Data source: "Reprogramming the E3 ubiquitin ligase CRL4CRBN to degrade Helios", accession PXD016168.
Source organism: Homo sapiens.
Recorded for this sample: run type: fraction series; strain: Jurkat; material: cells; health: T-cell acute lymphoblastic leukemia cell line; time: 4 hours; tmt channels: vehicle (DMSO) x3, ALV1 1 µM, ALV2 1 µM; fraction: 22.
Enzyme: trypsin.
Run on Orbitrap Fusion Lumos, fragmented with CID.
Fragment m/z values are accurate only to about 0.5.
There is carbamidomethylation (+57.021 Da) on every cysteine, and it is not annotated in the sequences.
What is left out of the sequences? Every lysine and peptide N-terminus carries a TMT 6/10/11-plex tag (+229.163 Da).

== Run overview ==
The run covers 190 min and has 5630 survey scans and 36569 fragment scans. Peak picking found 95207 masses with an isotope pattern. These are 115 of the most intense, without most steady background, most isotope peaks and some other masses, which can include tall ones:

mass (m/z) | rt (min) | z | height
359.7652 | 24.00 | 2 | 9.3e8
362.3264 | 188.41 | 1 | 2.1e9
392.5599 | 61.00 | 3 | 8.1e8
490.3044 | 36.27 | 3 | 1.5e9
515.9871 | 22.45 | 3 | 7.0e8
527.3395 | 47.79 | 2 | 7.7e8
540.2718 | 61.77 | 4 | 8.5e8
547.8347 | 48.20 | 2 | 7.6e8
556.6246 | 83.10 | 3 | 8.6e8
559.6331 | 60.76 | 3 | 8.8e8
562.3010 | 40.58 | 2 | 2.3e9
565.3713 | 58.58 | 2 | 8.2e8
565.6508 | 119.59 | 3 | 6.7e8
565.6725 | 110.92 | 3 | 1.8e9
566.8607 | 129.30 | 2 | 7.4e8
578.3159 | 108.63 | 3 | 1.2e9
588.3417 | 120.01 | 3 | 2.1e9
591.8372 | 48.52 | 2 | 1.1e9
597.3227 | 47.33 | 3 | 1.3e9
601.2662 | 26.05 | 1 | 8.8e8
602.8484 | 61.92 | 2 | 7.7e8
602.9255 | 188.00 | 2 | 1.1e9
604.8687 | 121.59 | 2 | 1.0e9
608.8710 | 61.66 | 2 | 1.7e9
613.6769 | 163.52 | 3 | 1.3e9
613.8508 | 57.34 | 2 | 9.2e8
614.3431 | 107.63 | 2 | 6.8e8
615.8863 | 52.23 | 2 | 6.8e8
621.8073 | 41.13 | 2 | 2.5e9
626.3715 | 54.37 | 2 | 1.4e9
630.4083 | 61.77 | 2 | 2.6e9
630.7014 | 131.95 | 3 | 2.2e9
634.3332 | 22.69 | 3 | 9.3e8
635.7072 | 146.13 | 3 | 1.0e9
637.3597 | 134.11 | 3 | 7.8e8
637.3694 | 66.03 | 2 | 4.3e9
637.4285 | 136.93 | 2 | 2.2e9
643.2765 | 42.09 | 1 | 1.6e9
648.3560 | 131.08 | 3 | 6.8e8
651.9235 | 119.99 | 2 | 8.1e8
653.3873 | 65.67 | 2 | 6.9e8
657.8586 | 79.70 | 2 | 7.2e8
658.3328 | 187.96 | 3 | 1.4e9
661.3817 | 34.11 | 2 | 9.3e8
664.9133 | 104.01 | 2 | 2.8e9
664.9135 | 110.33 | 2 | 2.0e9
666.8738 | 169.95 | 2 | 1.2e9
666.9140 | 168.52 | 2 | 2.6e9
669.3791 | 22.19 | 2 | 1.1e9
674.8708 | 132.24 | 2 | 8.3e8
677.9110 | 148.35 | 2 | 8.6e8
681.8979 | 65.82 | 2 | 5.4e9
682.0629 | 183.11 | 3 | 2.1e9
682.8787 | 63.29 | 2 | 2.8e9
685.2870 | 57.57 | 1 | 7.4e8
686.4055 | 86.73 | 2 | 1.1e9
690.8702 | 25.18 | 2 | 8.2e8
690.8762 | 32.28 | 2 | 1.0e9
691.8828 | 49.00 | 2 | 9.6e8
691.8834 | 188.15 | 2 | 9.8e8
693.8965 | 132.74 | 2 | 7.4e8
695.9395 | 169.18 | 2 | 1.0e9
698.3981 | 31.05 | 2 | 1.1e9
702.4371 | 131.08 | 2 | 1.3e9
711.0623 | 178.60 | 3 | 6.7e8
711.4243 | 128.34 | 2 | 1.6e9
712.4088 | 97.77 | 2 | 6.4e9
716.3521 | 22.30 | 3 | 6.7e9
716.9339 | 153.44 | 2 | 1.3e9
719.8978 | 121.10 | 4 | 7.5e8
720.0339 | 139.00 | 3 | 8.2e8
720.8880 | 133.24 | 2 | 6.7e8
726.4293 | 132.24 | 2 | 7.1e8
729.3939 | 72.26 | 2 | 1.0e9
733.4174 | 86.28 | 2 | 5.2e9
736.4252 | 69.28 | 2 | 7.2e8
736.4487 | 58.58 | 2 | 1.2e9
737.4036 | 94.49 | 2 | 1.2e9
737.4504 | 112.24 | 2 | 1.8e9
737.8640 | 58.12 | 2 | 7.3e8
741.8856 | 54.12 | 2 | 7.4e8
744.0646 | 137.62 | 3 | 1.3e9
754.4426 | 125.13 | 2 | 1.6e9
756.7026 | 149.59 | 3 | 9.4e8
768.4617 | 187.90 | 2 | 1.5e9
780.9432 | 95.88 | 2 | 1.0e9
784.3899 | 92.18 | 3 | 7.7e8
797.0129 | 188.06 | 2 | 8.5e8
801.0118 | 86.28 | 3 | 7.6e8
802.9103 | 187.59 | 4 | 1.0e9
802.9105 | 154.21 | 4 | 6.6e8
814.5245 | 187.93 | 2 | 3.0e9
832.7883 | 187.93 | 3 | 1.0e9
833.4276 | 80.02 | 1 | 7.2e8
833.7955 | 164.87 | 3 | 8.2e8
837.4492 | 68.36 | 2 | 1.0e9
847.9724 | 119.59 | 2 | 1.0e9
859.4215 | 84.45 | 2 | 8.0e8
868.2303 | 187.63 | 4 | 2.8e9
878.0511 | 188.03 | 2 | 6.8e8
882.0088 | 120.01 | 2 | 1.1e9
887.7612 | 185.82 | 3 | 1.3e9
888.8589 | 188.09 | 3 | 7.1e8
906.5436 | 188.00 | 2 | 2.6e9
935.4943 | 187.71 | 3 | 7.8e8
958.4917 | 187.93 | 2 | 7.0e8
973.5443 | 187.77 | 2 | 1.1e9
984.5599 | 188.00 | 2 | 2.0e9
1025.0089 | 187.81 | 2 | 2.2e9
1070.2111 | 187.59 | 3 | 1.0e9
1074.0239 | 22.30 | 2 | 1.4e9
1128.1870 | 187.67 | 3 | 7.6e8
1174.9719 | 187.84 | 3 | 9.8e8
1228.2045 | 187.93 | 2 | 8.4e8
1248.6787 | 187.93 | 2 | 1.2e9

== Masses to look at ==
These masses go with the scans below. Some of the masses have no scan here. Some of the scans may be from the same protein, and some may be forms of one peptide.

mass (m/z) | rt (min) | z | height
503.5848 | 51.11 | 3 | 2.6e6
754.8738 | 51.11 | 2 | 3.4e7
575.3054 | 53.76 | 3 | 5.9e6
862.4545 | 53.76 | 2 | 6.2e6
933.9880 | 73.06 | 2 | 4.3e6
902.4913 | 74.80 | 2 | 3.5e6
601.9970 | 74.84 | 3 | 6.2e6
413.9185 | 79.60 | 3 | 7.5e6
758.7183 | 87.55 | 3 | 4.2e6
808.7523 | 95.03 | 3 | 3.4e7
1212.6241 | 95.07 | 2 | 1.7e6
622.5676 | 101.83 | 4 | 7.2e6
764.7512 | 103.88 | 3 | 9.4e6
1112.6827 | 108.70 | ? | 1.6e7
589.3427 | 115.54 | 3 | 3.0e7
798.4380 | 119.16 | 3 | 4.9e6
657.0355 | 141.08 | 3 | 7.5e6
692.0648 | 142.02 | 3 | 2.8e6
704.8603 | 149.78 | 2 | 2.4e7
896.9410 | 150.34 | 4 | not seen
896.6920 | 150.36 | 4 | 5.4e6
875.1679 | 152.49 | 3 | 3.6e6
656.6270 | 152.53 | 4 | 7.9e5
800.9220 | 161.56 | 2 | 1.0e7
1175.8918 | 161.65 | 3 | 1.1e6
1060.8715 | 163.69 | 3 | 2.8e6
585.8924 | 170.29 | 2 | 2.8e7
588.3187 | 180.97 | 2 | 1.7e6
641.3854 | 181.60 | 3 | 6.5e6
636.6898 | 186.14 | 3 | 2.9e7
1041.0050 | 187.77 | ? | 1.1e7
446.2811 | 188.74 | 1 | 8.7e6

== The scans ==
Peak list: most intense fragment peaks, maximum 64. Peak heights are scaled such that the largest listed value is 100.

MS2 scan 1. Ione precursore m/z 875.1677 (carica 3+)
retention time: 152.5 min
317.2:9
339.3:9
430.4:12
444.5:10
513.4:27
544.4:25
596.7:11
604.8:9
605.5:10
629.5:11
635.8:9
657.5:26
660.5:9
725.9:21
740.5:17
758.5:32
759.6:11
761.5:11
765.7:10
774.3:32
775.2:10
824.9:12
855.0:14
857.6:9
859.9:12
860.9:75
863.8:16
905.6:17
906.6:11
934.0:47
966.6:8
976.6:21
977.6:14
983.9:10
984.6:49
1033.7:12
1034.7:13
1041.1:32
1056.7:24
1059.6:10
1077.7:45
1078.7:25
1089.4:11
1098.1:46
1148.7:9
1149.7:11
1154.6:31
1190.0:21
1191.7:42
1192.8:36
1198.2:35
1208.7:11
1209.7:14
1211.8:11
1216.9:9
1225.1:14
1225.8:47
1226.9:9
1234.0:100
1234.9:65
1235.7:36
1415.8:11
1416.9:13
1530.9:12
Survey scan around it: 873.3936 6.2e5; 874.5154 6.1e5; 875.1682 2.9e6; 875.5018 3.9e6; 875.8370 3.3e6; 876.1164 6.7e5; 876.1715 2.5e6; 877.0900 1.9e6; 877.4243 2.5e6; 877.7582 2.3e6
Annotated peaks: 513.4 y5, 1208.7 y11, 604.8 y11++, 774.3 y14++, 824.9 y15++, 859.9 y16++, 934.0 y17++, 1041.1 y19++, 1154.6 y21++, 317.2 b1, 430.4 b2, 544.4 b3, 657.5 b4, 758.5 b5, 905.6 b6, 976.6 b7, 1077.7 b8, 1415.8 b11, 1190.0 b20++, 966.6 y9-NH3, 740.5 b5-H2O, 1059.6 b8-H2O, 629.5 a4, 759.6 b5 M+1, 906.6 b6 M+1, 977.6 b7 M+1, 1078.7 b8 M+1
Leading candidate: SLNLTFATPLQPQSVQRPGLAR (prob. 0.99)
From: Centromere protein T (CENPT, Q96BT3)

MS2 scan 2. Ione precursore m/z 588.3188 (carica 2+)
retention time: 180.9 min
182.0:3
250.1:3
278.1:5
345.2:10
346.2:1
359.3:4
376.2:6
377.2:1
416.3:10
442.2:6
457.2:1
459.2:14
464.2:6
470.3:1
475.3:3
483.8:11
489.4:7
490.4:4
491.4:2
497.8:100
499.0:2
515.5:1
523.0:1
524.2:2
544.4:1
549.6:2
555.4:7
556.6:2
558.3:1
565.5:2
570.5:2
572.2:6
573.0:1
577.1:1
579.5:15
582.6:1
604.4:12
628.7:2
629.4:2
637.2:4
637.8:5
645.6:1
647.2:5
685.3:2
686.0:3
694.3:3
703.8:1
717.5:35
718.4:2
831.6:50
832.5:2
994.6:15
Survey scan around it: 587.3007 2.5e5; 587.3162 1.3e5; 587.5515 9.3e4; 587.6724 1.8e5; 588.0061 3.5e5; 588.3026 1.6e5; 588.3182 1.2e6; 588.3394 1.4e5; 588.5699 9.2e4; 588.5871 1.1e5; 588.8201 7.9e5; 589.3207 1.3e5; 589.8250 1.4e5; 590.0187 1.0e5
Annotated peaks: 182.0 y1, 345.2 y2, 459.2 y3, 572.2 y4, 685.3 y5, 604.4 b3, 717.5 b4, 831.6 b5, 994.6 b6, 442.2 y3-NH3, 555.4 y4-NH3, 579.5 precursor-H2O++, 556.6 y4-NH3 M+1, 573.0 y4 M+1, 718.4 b4 M+1
Leading candidate: NFLINYY (prob. 0.98)
From: Sorting nexin-5 (SNX5, Q9Y5X3)

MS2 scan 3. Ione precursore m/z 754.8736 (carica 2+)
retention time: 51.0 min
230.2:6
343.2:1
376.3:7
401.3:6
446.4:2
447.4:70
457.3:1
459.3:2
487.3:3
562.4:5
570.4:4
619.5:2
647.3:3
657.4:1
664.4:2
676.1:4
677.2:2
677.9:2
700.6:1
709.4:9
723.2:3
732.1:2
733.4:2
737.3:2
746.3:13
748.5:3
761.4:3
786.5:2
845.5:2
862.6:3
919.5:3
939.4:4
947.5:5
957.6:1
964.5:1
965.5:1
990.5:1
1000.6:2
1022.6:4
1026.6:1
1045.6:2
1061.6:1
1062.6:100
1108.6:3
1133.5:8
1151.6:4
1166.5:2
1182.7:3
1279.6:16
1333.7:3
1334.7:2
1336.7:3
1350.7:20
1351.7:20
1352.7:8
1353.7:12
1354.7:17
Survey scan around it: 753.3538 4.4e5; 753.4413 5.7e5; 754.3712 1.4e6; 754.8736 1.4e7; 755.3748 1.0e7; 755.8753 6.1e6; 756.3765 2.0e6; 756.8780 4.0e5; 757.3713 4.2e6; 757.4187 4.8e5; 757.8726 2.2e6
Annotated peaks: 376.3 y1, 447.4 y2, 562.4 y3, 748.5 y4, 862.6 y5, 1022.6 y6, 1182.7 y7, 487.3 b2, 647.3 b3, 761.4 b4, 947.5 b5, 1062.6 b6, 1133.5 b7, 459.3 a2, 619.5 a3, 733.4 a4, 919.5 a5, 746.3 precursor-H2O++
Leading candidate: PCCNWDAK (prob. 0.99)
From: Helicase MOV-10 (MOV10, Q9HCE1)

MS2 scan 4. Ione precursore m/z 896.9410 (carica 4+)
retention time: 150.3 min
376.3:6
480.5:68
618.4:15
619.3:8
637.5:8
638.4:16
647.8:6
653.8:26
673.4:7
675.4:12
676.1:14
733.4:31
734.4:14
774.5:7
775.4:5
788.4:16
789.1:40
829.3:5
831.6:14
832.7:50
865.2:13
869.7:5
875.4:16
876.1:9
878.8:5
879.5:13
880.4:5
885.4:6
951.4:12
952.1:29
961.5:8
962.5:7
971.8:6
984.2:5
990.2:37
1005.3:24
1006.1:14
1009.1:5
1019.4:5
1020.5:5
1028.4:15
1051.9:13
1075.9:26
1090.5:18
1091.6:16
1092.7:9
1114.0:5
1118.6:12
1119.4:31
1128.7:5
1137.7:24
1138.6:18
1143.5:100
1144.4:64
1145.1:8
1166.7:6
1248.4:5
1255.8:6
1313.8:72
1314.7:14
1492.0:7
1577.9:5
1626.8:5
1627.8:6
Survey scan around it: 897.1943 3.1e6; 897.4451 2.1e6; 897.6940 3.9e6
Annotated peaks: 480.5 y6++, 676.1 y9++, 789.1 y11++, 653.8 y14+++, 1166.7 y17++, 1248.4 y18++, 832.7 y18+++, 875.4 y19+++, 990.2 y22+++, 1028.4 y23+++, 1051.9 y24+++, 1075.9 y25+++, 618.4 b4, 733.4 b5, 961.5 b7, 1090.5 b8, 1626.8 b12, 1005.3 b15++, 1313.8 b20++, 1492.0 b23++, 1137.7 b25+++, 619.3 b4 M+1, 734.4 b5 M+1, 1091.6 b8 M+1, 1627.8 b12 M+1
Leading candidate: MAADDVEEYMIERPEPEFQ(deam)DLNEKAR (prob. 0.30) / MAADDVEEYMIERPEPEFQDLNEKAR via the M+1 peak (prob. 0.20) / MAADDVEEYMIERPEPEFQDLN(deam)EKAR (prob. 0.10) / something unlisted (prob. 0.40)
From: Programmed cell death protein 10 (PDCD10, Q9BUL8), if the peptide is right

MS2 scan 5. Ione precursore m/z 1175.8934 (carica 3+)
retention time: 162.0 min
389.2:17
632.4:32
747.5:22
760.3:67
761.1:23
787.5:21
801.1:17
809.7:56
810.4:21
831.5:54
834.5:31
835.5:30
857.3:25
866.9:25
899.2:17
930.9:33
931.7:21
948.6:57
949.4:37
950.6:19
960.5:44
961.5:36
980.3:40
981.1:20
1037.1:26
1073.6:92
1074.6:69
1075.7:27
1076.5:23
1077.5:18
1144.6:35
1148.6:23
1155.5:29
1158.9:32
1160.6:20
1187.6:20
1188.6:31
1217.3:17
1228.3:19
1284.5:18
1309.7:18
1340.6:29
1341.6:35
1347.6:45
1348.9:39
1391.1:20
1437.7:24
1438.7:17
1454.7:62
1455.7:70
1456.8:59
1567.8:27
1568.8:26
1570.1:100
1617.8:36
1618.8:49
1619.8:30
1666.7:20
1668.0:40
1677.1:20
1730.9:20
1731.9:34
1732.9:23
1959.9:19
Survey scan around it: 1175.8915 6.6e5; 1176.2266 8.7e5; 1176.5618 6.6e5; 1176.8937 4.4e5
Annotated peaks: 389.2 y3, 747.5 y6, 834.5 y7, 948.6 y8, 1340.6 y11, 1454.7 y12, 1567.8 y13, 760.3 b6, 831.5 b7, 960.5 b8, 1073.6 b9, 1187.6 b10, 1347.6 b11, 1617.8 b14, 1730.9 b15, 930.9 b16++, 980.3 b17++, 1160.6 y10-NH3, 1437.7 y12-NH3, 857.3 b15-H2O++, 632.4 y5 or b4, 761.1 b6 M+1, 949.4 y8 M+1, 1074.6 b9 M+1, 1438.7 y12-NH3 M+1, 1455.7 y12 M+1, 1568.8 y13 M+1
Leading candidate: DTEGGAAEINCNGVIEVINYTQNSN(deam)NETLR (prob. 0.65) / DTEGGAAEINCNGVIEVINYTQNSNN(deam)ETLR (prob. 0.25)
From: SRSF protein kinase 1 (SRPK1, Q96SB4)

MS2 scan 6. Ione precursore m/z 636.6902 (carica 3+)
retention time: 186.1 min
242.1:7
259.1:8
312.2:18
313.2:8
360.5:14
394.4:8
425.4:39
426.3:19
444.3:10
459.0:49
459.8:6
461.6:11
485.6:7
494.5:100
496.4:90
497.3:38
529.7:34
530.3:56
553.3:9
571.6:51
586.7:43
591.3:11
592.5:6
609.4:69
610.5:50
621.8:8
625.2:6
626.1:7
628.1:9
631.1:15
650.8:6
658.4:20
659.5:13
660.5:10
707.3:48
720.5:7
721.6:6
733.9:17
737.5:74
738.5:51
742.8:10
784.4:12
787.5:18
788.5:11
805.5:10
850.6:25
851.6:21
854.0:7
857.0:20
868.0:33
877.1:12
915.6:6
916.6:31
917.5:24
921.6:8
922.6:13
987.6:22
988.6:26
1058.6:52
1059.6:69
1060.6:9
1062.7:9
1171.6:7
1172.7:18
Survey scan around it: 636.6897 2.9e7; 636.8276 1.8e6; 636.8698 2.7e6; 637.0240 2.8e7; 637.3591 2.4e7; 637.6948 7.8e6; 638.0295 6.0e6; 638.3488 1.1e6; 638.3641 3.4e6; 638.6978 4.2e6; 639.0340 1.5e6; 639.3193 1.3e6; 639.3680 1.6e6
Annotated peaks: 312.2 y2, 425.4 y3, 496.4 y4, 609.4 y5, 737.5 y6, 850.6 y7, 921.6 y8, 461.6 y8++, 626.1 y11++, 658.4 b3, 787.5 b4, 394.4 b4++, 916.6 b5, 459.0 b5++, 987.6 b6, 1058.6 b7, 529.7 b7++, 1171.6 b8, 586.7 b8++, 707.3 b10++, 742.8 b11++, 720.5 y6-NH3, 631.1 precursor-H2O+++, 497.3 y4 M+1, 788.5 b4 M+1
Leading candidate: WLEEEAALQLALHR (prob. 0.99)
From: Protein mono-ADP-ribosyltransferase PARP10 (PARP10, Q53GL7)

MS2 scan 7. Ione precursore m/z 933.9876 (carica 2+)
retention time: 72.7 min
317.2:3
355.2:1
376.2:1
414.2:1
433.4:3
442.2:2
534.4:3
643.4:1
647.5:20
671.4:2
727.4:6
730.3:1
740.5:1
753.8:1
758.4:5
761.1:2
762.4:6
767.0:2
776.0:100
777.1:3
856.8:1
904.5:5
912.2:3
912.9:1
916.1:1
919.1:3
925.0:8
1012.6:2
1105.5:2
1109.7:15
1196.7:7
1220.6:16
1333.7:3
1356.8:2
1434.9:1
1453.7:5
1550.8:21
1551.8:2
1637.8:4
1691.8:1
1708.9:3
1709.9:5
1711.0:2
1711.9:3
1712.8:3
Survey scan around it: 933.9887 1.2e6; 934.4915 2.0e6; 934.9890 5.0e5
Annotated peaks: 433.4 y2, 534.4 y3, 647.5 y4, 762.4 y5, 1109.7 y8, 1196.7 y9, 1453.7 y11, 727.4 y11++, 1550.8 y12, 776.0 y12++, 317.2 b1, 671.4 b4, 758.4 b5, 1105.5 b8, 1220.6 b9, 1333.7 b10, 767.0 y12-H2O++, 925.0 precursor-H2O++, 1551.8 y12 M+1
Leading candidate: SPPCSPSYDLTGK (prob. 0.99)
From: Ras-related protein Rab-37 (RAB37, Q96AX2)

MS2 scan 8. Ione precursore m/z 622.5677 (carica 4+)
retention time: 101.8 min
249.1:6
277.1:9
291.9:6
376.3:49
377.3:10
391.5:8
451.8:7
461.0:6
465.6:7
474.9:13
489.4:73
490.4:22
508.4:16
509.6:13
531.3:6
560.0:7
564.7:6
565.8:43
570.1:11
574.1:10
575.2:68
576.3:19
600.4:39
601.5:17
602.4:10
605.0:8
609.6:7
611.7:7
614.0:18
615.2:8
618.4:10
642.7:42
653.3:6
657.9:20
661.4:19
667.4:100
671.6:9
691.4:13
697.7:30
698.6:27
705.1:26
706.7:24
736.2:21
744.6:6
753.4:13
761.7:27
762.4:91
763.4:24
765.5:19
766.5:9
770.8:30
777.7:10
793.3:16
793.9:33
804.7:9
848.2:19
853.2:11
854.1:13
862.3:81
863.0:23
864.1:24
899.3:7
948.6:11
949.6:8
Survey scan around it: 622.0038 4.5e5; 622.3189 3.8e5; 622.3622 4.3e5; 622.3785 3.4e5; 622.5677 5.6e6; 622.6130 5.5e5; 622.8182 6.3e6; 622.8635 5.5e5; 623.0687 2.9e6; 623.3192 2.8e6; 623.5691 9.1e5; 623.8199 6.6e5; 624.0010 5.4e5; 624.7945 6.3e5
Annotated peaks: 376.3 y1, 489.4 y2, 618.4 y3, 765.5 y4, 451.8 y5++, 574.1 y7++, 642.7 y8++, 706.7 y9++, 770.8 y10++, 899.3 y12++, 653.3 y13+++, 531.3 b3, 691.4 b4, 762.4 b5, 948.6 b6, 671.6 b9++, 736.2 b10++, 793.3 b11++, 862.3 b12++, 575.2 b12+++, 667.4 b14+++, 377.3 y1 M+1, 490.4 y2 M+1, 763.4 b5 M+1, 766.5 y4 M+1, 949.6 b6 M+1
Leading candidate: SLTCAWQQHEDHFELK (prob. 0.99)
From: Trimethyllysine dioxygenase, mitochondrial (TMLHE, Q9NVH6)

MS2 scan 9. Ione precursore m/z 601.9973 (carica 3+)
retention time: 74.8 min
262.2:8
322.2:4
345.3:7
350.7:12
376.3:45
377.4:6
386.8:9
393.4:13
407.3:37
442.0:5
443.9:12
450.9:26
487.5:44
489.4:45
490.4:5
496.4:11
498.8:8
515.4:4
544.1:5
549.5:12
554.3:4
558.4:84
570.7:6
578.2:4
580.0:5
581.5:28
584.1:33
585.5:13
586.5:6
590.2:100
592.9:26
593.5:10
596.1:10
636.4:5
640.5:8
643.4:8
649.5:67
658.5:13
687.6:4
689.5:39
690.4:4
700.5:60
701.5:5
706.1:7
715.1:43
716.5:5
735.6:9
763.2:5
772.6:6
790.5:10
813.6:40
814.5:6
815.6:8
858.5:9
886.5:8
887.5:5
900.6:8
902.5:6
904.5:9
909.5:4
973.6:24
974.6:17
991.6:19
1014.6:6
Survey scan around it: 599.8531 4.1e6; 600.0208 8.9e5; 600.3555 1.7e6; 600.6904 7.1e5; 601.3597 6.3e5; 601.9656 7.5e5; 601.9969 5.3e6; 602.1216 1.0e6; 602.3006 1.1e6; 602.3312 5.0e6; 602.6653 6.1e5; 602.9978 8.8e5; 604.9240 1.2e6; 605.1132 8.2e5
Annotated peaks: 262.2 y2, 376.3 y3, 489.4 y4, 689.5 y6, 345.3 y6++, 790.5 y7, 904.5 y8, 991.6 y9, 496.4 y9++, 581.5 y11++, 515.4 b3, 643.4 b4, 700.5 b5, 350.7 b5++, 813.6 b6, 407.3 b6++, 900.6 b7, 450.9 b7++, 1014.6 b8, 558.4 b9++, 658.5 b11++, 715.1 b12++, 815.6 b14++, 585.5 y5-NH3, 386.8 y7-H2O++, 886.5 y8-H2O, 443.9 y8-H2O++, 973.6 y9-H2O, 636.4 y12-H2O++, 498.8 b8-H2O++, 549.5 b9-H2O++, 592.9 b10-H2O++, 649.5 b11-H2O++, 706.1 b12-H2O++, 487.5 a3 or y9-H2O++, 596.1 precursor-H2O+++, 377.4 y3 M+1, 490.4 y4 M+1, 586.5 y5-NH3 M+1, 690.4 y6 M+1, 701.5 b5 M+1, 814.5 b6 M+1, 974.6 y9-H2O M+1
Leading candidate: AVDQGISNTSLLNSR (prob. 0.99)
From: Mitochondrial fission regulator 2 (MTFR2, Q6P444)

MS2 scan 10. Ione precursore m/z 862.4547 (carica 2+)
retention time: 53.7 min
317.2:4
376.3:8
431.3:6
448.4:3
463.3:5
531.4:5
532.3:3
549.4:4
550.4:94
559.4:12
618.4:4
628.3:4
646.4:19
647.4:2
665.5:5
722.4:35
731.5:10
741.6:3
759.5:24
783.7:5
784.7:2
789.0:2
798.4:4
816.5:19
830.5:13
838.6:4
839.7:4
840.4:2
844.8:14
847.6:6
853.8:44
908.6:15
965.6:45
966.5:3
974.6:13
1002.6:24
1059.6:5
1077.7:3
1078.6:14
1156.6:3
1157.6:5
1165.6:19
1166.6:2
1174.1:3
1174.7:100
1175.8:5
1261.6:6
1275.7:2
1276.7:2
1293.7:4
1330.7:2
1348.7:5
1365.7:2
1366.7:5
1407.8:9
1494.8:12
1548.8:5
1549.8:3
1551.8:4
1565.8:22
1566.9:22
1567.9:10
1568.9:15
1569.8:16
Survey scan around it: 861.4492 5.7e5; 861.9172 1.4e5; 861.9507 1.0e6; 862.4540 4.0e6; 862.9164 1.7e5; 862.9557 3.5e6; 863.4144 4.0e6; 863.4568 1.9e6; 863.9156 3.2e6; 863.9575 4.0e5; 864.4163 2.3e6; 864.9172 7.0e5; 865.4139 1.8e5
Annotated peaks: 376.3 y1, 463.3 y2, 550.4 y3, 665.5 y4, 722.4 y5, 908.6 y6, 965.6 y7, 1078.6 y8, 1165.6 y9, 1293.7 y10, 1407.8 y11, 317.2 b1, 431.3 b2, 559.4 b3, 646.4 b4, 759.5 b5, 816.5 b6, 1002.6 b7, 1059.6 b8, 1174.7 b9, 1261.6 b10, 1348.7 b11, 1275.7 y10-H2O, 628.3 b4-H2O, 741.6 b5-H2O, 798.4 b6-H2O, 1156.6 b9-H2O, 1157.6 b9-NH3, 1330.7 b11-H2O, 531.4 a3, 618.4 a4, 731.5 a5, 974.6 a7, 853.8 precursor-H2O++, 966.5 y7 M+1, 1166.6 y9 M+1, 1175.8 b9 M+1
Leading candidate: SNQSLGWGDSSK (prob. 0.99)
From: Trinucleotide repeat-containing gene 6A protein (TNRC6A, Q8NDV7)

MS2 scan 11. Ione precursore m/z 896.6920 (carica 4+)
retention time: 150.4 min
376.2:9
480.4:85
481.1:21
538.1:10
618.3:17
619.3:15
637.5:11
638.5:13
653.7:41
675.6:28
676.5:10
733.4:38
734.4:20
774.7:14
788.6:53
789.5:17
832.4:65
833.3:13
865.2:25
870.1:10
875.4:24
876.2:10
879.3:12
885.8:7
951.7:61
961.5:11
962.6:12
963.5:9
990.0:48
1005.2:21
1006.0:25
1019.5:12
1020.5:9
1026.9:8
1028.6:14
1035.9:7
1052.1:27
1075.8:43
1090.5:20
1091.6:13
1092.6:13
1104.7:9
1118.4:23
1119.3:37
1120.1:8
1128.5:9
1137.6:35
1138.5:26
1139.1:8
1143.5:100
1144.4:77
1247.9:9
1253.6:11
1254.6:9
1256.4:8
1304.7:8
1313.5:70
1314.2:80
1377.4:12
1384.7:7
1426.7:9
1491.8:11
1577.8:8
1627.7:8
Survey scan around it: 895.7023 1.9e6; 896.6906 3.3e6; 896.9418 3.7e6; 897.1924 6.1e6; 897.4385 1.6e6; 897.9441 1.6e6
Annotated peaks: 480.4 y6++, 538.1 y7++, 675.6 y9++, 788.6 y11++, 653.7 y14+++, 1247.9 y18++, 875.4 y19+++, 618.3 b4, 733.4 b5, 832.4 b6, 961.5 b7, 1090.5 b8, 1253.6 b9, 1384.7 b10, 1005.2 b15++, 1118.4 b17++, 1313.5 b20++, 1137.6 b25+++, 1035.9 y15-NH3++, 1426.7 b22++ or y21++, 734.4 b5 M+1, 833.3 b6 M+1, 1091.6 b8 M+1, 1254.6 b9 M+1
Leading candidate: MAADDVEEYMIERPEPEFQDLNEKAR (prob. 0.99)
From: Programmed cell death protein 10 (PDCD10, Q9BUL8)

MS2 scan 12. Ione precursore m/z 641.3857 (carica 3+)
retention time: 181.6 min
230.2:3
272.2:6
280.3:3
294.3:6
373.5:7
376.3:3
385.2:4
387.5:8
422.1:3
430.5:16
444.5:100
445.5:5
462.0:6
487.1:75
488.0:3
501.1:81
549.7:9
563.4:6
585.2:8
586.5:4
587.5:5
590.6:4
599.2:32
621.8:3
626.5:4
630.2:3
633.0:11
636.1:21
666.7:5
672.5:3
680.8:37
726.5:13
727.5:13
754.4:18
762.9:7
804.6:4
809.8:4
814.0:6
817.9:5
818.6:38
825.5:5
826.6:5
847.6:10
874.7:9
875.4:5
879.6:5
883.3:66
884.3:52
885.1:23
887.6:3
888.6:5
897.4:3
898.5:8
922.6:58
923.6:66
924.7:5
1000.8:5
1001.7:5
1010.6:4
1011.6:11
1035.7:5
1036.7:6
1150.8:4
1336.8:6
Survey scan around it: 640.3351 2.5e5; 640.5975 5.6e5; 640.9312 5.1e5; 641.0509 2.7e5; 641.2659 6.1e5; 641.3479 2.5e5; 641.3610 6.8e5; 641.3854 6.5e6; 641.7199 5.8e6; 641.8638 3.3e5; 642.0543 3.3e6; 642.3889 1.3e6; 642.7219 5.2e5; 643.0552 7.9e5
Annotated peaks: 563.4 y4, 726.5 y5, 825.5 y6, 922.6 y7, 462.0 y7++, 1035.7 y8, 587.5 b1, 294.3 b1++, 387.5 b2++, 887.6 b3, 444.5 b3++, 1000.8 b4, 501.1 b4++, 549.7 b5++, 599.2 b6++, 680.8 b7++, 754.4 b8++, 817.9 b9++, 874.7 b10++
Leading candidate: KWNLPVYFQIR (prob. 0.99)
From: Conserved oligomeric Golgi complex subunit 2 (COG2, Q14746)

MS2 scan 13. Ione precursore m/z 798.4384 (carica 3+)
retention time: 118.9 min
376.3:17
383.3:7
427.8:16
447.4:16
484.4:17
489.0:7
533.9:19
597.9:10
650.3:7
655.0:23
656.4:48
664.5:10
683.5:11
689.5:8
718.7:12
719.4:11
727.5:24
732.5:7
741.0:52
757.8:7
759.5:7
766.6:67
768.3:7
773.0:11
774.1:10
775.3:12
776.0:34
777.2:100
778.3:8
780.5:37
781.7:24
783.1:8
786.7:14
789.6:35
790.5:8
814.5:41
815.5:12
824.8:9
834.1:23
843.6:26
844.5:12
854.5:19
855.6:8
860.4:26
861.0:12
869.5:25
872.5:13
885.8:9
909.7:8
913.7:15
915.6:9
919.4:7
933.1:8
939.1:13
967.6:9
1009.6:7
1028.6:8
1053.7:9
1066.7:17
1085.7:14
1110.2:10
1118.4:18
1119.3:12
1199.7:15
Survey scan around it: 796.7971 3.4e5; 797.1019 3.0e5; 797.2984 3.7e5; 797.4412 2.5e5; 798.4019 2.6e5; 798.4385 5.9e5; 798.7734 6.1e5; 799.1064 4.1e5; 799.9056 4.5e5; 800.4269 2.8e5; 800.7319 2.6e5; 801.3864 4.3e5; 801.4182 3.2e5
Annotated peaks: 656.4 y6, 727.5 y7, 814.5 y8, 913.7 y9, 1028.6 y10, 1085.7 y11, 1199.7 y12, 664.5 y13++, 854.5 b6, 427.8 b6++, 967.6 b7, 484.4 b7++, 1066.7 b8, 533.9 b8++, 597.9 b9++, 655.0 b10++, 683.5 b11++, 741.0 b12++, 834.1 b14++, 869.5 b15++, 1053.7 b19++, 1110.2 b20++, 815.5 y8 M+1, 855.6 b6 M+1
Leading candidate: DHTSLALVQNGDVSAPSAILR (prob. 0.99)
From: Ankyrin repeat domain-containing protein 40 (ANKRD40, Q6AI12)

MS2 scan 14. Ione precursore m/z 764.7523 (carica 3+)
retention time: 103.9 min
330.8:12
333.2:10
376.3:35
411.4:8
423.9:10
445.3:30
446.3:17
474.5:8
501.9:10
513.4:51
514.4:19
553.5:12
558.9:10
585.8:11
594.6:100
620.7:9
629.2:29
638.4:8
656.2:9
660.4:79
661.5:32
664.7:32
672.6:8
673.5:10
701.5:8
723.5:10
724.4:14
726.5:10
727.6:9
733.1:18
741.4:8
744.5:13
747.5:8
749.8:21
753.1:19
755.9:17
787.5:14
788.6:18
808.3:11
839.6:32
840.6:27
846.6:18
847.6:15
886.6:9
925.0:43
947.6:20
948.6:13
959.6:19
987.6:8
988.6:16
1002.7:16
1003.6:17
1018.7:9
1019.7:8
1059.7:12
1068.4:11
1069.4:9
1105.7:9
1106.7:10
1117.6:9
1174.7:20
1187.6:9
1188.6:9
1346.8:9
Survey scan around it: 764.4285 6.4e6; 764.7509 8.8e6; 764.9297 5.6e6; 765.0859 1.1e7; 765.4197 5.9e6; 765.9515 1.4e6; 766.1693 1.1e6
Annotated peaks: 376.3 y1, 513.4 y2, 660.4 y3, 330.8 y3++, 846.6 y5, 423.9 y5++, 947.6 y6, 474.5 y6++, 1018.7 y7, 1105.7 y8, 553.5 y8++, 988.6 y16++, 445.3 b2, 726.5 b5, 839.6 b6, 1002.7 b7, 558.9 b8++, 1187.6 b9, 594.6 b9++, 673.5 b11++, 664.7 b11-H2O++, 661.5 y3 M+1, 948.6 y6 M+1, 1019.7 y7 M+1
Leading candidate: SQPPSIYNASATSVFHK (prob. 0.99)
From: Peroxisomal ATPase PEX1 (PEX1, O43933)

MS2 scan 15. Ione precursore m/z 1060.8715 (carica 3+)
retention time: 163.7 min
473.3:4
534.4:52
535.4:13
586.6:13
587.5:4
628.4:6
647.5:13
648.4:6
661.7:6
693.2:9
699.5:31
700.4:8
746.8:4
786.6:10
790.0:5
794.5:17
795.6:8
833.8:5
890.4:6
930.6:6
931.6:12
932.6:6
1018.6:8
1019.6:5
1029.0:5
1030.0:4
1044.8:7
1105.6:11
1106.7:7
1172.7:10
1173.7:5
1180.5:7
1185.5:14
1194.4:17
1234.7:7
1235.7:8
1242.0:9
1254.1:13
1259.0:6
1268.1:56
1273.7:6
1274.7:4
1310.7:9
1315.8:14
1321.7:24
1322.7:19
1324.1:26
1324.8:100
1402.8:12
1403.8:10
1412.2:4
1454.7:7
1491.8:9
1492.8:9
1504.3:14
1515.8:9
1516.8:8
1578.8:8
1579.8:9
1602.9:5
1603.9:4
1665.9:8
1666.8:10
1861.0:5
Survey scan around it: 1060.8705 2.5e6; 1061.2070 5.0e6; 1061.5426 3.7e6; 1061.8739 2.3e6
Annotated peaks: 534.4 y4, 647.5 y5, 794.5 y6, 931.6 y7, 1018.6 y8, 1105.6 y9, 1234.7 y10, 1321.7 y11, 1491.8 y13, 1578.8 y14, 790.0 y14++, 1665.9 y15, 833.8 y15++, 1242.0 y23++, 473.3 b2, 699.5 b4, 786.6 b5, 1044.8 b8, 1172.7 b9, 1273.7 b10, 1402.8 b11, 1515.8 b12, 1602.9 b13, 1194.4 b21++, 1268.1 b22++, 1324.1 b23++, 1185.5 b21-H2O++ or b21-NH3++, 535.4 y4 M+1, 648.4 y5 M+1, 700.4 b4 M+1, 795.6 y6 M+1, 932.6 y7 M+1, 1019.6 y8 M+1, 1106.7 y9 M+1, 1173.7 b9 M+1, 1274.7 b10 M+1, 1322.7 y11 M+1, 1403.8 b11 M+1, 1492.8 y13 M+1, 1516.8 b12 M+1, 1579.8 y14 M+1, 1603.9 b13 M+1, 1666.8 y15 M+1
Leading candidate: ENLISGSNQTELSSGISESSHFIPYVR (prob. 0.99)
From: Coiled-coil domain-containing protein 66 (CCDC66, A2RUB6)

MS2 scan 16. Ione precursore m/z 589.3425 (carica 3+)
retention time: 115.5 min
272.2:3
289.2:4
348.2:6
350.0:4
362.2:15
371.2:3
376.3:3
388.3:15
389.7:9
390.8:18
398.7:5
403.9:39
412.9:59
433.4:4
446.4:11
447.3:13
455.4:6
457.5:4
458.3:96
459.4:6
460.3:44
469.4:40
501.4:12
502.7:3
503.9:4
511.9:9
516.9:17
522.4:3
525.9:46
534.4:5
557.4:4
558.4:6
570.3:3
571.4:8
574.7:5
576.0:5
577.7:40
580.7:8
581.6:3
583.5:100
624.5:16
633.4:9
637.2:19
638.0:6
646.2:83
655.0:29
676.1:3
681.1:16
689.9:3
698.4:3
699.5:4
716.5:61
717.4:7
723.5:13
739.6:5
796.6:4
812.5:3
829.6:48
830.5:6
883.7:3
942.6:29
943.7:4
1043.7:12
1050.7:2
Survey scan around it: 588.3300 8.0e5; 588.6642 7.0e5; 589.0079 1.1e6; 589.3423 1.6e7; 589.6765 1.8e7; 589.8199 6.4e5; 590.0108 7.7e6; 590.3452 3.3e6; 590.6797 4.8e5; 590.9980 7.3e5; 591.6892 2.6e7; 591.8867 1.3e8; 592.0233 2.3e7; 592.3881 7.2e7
Annotated peaks: 289.2 y2, 388.3 y3, 501.4 y4, 716.5 y6, 829.6 y7, 942.6 y8, 1043.7 y9, 522.4 y9++, 655.0 y11++, 458.3 b2, 723.5 b4, 362.2 b4++, 412.9 b5++, 469.4 b6++, 1050.7 b7, 525.9 b7++, 633.4 b9++, 689.9 b10++, 739.6 b11++, 272.2 y2-NH3, 371.2 y3-NH3, 571.4 y5-NH3, 698.4 y6-H2O, 812.5 y7-NH3, 460.3 b6-H2O++, 516.9 b7-H2O++, 624.5 b9-H2O++, 681.1 b10-H2O++, 558.4 a3, 583.5 precursor-H2O+++, 459.4 b2 M+1, 717.4 y6 M+1, 830.5 y7 M+1, 943.7 y8 M+1
Leading candidate: IDQHTLLQSIVNR (prob. 0.99)
From: Trinucleotide repeat-containing gene 6A protein (TNRC6A, Q8NDV7)

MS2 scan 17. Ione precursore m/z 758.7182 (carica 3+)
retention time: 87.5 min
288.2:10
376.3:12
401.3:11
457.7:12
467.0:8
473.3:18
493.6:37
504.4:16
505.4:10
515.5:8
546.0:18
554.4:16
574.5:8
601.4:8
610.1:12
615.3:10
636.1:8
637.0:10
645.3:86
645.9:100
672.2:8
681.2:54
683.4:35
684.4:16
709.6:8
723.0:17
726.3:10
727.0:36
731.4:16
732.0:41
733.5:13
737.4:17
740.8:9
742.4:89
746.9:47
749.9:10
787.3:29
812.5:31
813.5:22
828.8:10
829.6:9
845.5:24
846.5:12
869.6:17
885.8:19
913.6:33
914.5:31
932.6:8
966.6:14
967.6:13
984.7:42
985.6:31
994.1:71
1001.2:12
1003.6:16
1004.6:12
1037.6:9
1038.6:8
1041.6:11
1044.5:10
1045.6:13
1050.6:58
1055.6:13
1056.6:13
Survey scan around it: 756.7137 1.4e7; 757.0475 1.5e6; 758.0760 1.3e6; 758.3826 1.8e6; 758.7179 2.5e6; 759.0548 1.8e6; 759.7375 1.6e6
Annotated peaks: none
Leading candidate: no peptide assigned

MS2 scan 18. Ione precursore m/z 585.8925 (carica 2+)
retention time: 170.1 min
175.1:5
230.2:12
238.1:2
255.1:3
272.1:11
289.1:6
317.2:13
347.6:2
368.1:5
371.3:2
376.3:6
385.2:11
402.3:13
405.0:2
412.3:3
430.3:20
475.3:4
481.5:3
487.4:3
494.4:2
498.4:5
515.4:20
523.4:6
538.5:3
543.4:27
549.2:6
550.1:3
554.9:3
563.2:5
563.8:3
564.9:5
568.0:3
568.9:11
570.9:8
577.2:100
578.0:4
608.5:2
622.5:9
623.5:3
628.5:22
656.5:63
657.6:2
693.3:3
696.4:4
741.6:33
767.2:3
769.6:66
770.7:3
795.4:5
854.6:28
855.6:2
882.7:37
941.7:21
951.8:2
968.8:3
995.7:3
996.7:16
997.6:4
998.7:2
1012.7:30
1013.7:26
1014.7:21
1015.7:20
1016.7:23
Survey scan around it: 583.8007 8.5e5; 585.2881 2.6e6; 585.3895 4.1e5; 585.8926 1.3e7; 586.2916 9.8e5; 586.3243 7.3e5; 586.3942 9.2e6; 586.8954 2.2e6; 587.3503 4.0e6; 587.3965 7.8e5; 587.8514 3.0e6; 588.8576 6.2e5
Annotated peaks: 175.1 y1, 628.5 y5, 741.6 y6, 371.3 y6++, 854.6 y7, 317.2 b1, 430.3 b2, 543.4 b3, 656.5 b4, 996.7 b7, 498.4 y4-NH3, 412.3 b2-H2O, 402.3 a2, 968.8 a7, 515.4 y4 or a3, 577.2 precursor-H2O++, 657.6 b4 M+1, 997.6 b7 M+1
Leading candidate: SLILNILR (prob. 0.90) / SLILINLR (prob. 0.10)
From: Mitochondrial fission regulator 2 (MTFR2, Q6P444)

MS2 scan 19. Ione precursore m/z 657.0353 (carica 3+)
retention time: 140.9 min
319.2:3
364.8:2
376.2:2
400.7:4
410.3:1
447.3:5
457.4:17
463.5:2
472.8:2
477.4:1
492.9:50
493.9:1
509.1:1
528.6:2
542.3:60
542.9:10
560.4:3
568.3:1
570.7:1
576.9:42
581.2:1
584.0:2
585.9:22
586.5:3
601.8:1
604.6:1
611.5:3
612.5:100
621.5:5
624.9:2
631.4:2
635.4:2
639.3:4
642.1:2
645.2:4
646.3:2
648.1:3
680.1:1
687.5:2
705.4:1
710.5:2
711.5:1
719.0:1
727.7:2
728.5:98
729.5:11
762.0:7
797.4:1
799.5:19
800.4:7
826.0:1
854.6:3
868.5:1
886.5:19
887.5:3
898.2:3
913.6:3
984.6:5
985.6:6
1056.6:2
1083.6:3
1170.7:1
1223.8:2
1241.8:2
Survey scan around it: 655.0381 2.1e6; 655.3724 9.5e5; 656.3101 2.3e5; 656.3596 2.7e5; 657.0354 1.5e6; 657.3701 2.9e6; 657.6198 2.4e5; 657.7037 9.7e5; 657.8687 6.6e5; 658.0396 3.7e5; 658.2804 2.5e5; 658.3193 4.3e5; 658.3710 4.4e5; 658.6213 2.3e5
Annotated peaks: 319.2 y3, 447.3 y4, 560.4 y5, 728.5 y7, 799.5 y8, 886.5 y9, 985.6 y10, 1056.6 y11, 913.6 b7, 457.4 b7++, 984.6 b8, 1083.6 b9, 542.3 b9++, 1170.7 b10, 621.5 b11++, 854.6 b16++, 898.2 b17++, 612.5 b11-H2O++, 492.9 b8++ or y10++, 729.5 y7 M+1, 887.5 y9 M+1
Leading candidate: EAGAELLAVSAPALQGSR (prob. 0.99)
From: ATPase family gene 2 protein homolog B (AFG2B, Q9BVQ7)

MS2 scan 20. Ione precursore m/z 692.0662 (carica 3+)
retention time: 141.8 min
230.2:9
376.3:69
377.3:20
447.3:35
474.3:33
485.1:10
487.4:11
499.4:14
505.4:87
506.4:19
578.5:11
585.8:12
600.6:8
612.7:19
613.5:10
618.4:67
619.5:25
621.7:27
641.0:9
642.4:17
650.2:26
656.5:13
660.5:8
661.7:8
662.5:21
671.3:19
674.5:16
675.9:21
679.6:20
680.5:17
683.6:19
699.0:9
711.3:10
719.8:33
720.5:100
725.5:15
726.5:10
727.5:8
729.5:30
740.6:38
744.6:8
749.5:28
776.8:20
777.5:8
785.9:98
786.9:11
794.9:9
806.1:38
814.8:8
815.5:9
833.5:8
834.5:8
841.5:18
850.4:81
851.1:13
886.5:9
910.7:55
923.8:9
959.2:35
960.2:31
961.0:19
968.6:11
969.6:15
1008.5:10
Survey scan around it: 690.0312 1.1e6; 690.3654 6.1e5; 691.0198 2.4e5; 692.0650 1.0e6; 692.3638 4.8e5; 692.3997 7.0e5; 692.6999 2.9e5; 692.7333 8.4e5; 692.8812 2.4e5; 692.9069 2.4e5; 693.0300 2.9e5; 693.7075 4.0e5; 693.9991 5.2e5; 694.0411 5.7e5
Annotated peaks: 376.3 y1, 505.4 y2, 618.4 y3, 833.5 y6, 499.4 b3, 725.5 b5, 968.6 b7, 621.7 b10++, 650.2 b11++, 785.9 b14++, 850.4 b15++, 487.4 y2-H2O, 600.6 y3-H2O, 815.5 y6-H2O, 641.0 b11-H2O++, 719.8 b13-H2O++, 377.3 y1 M+1, 506.4 y2 M+1, 619.5 y3 M+1
Leading candidate: VAVILNESGEGSALEK (prob. 0.99)
From: Zinc-regulated GTPase metalloprotein activator 1E (ZNG1E, Q5RIA9) (or a close relative)

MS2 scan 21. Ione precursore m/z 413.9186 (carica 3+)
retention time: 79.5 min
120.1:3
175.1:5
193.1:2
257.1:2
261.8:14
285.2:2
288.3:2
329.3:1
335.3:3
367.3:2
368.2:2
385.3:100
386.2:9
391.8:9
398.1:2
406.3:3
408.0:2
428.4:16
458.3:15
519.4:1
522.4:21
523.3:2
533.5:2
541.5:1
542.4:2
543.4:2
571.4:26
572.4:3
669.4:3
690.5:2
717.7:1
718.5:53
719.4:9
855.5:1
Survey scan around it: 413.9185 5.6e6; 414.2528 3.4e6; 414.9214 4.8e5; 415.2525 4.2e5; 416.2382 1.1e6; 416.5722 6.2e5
Annotated peaks: 175.1 y1, 288.3 y2, 385.3 y3, 193.1 y3++, 522.4 y4, 669.4 y5, 335.3 y5++, 391.8 y6++, 329.3 b1, 458.3 b2, 571.4 b3, 718.5 b4, 855.5 b5, 428.4 b5++, 367.3 y3-H2O, 261.8 y4++ or y6+++, 408.0 precursor-H2O+++, 120.1 imm F, 386.2 y3 M+1, 523.3 y4 M+1, 572.4 b3 M+1, 719.4 b4 M+1
Leading candidate: VEIFHPLR (prob. 0.99)
From: Mitochondrial fission regulator 2 (MTFR2, Q6P444)

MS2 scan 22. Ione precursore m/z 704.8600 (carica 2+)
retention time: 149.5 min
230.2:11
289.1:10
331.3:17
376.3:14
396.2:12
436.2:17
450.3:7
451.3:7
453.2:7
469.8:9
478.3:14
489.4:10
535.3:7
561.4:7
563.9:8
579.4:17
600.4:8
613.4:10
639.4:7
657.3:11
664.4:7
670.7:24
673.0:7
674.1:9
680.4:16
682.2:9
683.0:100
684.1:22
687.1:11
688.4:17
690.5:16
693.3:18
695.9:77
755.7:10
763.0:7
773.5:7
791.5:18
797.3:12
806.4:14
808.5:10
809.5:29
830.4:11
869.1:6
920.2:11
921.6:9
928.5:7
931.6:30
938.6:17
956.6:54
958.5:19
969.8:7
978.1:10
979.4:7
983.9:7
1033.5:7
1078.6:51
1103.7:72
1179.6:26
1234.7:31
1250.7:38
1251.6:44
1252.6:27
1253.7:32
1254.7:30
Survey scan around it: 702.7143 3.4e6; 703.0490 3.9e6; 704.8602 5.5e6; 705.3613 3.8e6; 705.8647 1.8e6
Annotated peaks: 453.2 y3, 600.4 y4, 830.4 y6, 931.6 y7, 1078.6 y8, 331.3 b1, 478.3 b2, 579.4 b3, 809.5 b5, 956.6 b6, 1103.7 b7, 1234.7 b8, 289.1 y2-NH3, 436.2 y3-NH3, 561.4 b3-H2O, 690.5 b4-H2O, 791.5 b5-H2O, 938.6 b6-H2O, 450.3 a2, 680.4 a4, 928.5 a6, 695.9 precursor-H2O++
Leading candidate: TFTETFFMR (prob. 0.99)
From: Rab GTPase-activating protein 1-like (RABGAP1L, Q5R372)

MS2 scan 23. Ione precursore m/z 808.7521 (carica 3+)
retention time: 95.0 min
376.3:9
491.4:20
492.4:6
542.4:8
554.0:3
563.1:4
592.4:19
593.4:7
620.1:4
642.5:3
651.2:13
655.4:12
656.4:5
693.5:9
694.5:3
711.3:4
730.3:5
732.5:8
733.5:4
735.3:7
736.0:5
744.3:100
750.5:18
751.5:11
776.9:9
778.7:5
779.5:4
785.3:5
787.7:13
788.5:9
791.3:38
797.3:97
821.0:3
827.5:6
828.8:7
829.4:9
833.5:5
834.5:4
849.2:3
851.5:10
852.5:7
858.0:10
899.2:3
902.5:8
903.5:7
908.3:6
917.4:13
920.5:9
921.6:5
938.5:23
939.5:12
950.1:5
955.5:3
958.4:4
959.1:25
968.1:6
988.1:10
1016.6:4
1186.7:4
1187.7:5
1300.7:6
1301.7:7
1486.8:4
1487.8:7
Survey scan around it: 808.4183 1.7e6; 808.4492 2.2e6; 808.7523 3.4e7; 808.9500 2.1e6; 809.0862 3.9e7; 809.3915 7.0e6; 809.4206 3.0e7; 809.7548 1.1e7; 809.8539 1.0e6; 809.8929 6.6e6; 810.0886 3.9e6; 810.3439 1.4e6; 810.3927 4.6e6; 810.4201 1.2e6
Annotated peaks: 376.3 y1, 491.4 y2, 592.4 y3, 693.5 y4, 750.5 y5, 851.5 y6, 938.5 y7, 620.1 y9++, 542.4 b3, 655.4 b4, 827.5 b6, 1186.7 b10, 1300.7 b11, 651.2 b11++, 1486.8 b12, 744.3 b12++, 787.7 b13++, 917.4 b16++, 732.5 y5-H2O, 833.5 y6-H2O, 920.5 y7-H2O, 492.4 y2 M+1, 593.4 y3 M+1, 656.4 b4 M+1, 751.5 y5 M+1, 921.6 y7-H2O M+1, 939.5 y7 M+1
Leading candidate: QALLGDSGSQNWSTGTTDK (prob. 0.99)
From: Syntaxin-6 (STX6, O43752)

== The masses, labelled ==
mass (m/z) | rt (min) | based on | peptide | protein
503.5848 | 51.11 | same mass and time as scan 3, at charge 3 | PCCNWDAK | MOV10
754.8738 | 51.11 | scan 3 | PCCNWDAK | MOV10
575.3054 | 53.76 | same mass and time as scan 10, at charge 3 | SNQSLGWGDSSK | TNRC6A
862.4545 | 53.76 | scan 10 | SNQSLGWGDSSK | TNRC6A
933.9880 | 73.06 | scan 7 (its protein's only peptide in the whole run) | SPPCSPSYDLTGK | RAB37 (rests on one peptide)
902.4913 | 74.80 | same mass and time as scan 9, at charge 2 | AVDQGISNTSLLNSR | MTFR2
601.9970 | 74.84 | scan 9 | AVDQGISNTSLLNSR | MTFR2
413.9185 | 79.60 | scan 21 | VEIFHPLR | MTFR2
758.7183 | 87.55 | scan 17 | unknown | -
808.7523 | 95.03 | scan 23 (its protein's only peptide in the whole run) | QALLGDSGSQNWSTGTTDK | STX6 (rests on one peptide)
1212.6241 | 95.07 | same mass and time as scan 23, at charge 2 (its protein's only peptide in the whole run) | QALLGDSGSQNWSTGTTDK | STX6 (rests on one peptide)
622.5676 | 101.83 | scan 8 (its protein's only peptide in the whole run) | SLTCAWQQHEDHFELK | TMLHE (rests on one peptide)
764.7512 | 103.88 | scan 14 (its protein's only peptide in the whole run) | SQPPSIYNASATSVFHK | PEX1 (rests on one peptide)
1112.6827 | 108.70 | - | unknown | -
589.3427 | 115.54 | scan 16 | IDQHTLLQSIVNR | TNRC6A
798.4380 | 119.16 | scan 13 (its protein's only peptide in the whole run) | DHTSLALVQNGDVSAPSAILR | ANKRD40 (rests on one peptide)
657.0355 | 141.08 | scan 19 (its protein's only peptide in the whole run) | EAGAELLAVSAPALQGSR | AFG2B (rests on one peptide)
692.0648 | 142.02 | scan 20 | VAVILNESGEGSALEK | ZNG1E (or a close relative)
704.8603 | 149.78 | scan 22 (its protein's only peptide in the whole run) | TFTETFFMR | RABGAP1L (rests on one peptide)
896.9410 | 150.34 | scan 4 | MAADDVEEYMIERPEPEFQ(deam)DLNEKAR (only a guess) | PDCD10, if the peptide is right
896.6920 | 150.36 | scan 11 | MAADDVEEYMIERPEPEFQDLNEKAR | PDCD10
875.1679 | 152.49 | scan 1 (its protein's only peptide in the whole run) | SLNLTFATPLQPQSVQRPGLAR | CENPT (rests on one peptide)
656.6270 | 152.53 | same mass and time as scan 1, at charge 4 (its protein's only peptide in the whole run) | SLNLTFATPLQPQSVQRPGLAR | CENPT (rests on one peptide)
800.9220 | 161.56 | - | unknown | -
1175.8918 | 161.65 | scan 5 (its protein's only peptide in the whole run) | DTEGGAAEINCNGVIEVINYTQNSN(deam)NETLR (site uncertain) | SRPK1 (rests on one peptide)
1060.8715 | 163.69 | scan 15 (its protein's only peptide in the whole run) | ENLISGSNQTELSSGISESSHFIPYVR | CCDC66 (rests on one peptide)
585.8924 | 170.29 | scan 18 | SLILNILR | MTFR2
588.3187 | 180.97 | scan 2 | NFLINYY | SNX5
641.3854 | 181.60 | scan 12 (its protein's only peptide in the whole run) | KWNLPVYFQIR | COG2 (rests on one peptide)
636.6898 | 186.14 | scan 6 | WLEEEAALQLALHR | PARP10
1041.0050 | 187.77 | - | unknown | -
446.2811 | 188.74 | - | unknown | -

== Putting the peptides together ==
- Scans 9, 18 and 21: 3 peptides of Mitochondrial fission regulator 2 (MTFR2, Q6P444). These scans cover residues 2-9, 105-112 and 370-384 of its 385 residues.
- Scans 10 and 16: 2 peptides of Trinucleotide repeat-containing gene 6A protein (TNRC6A, Q8NDV7). These scans cover residues 698-710 and 928-939 of its 1962 residues.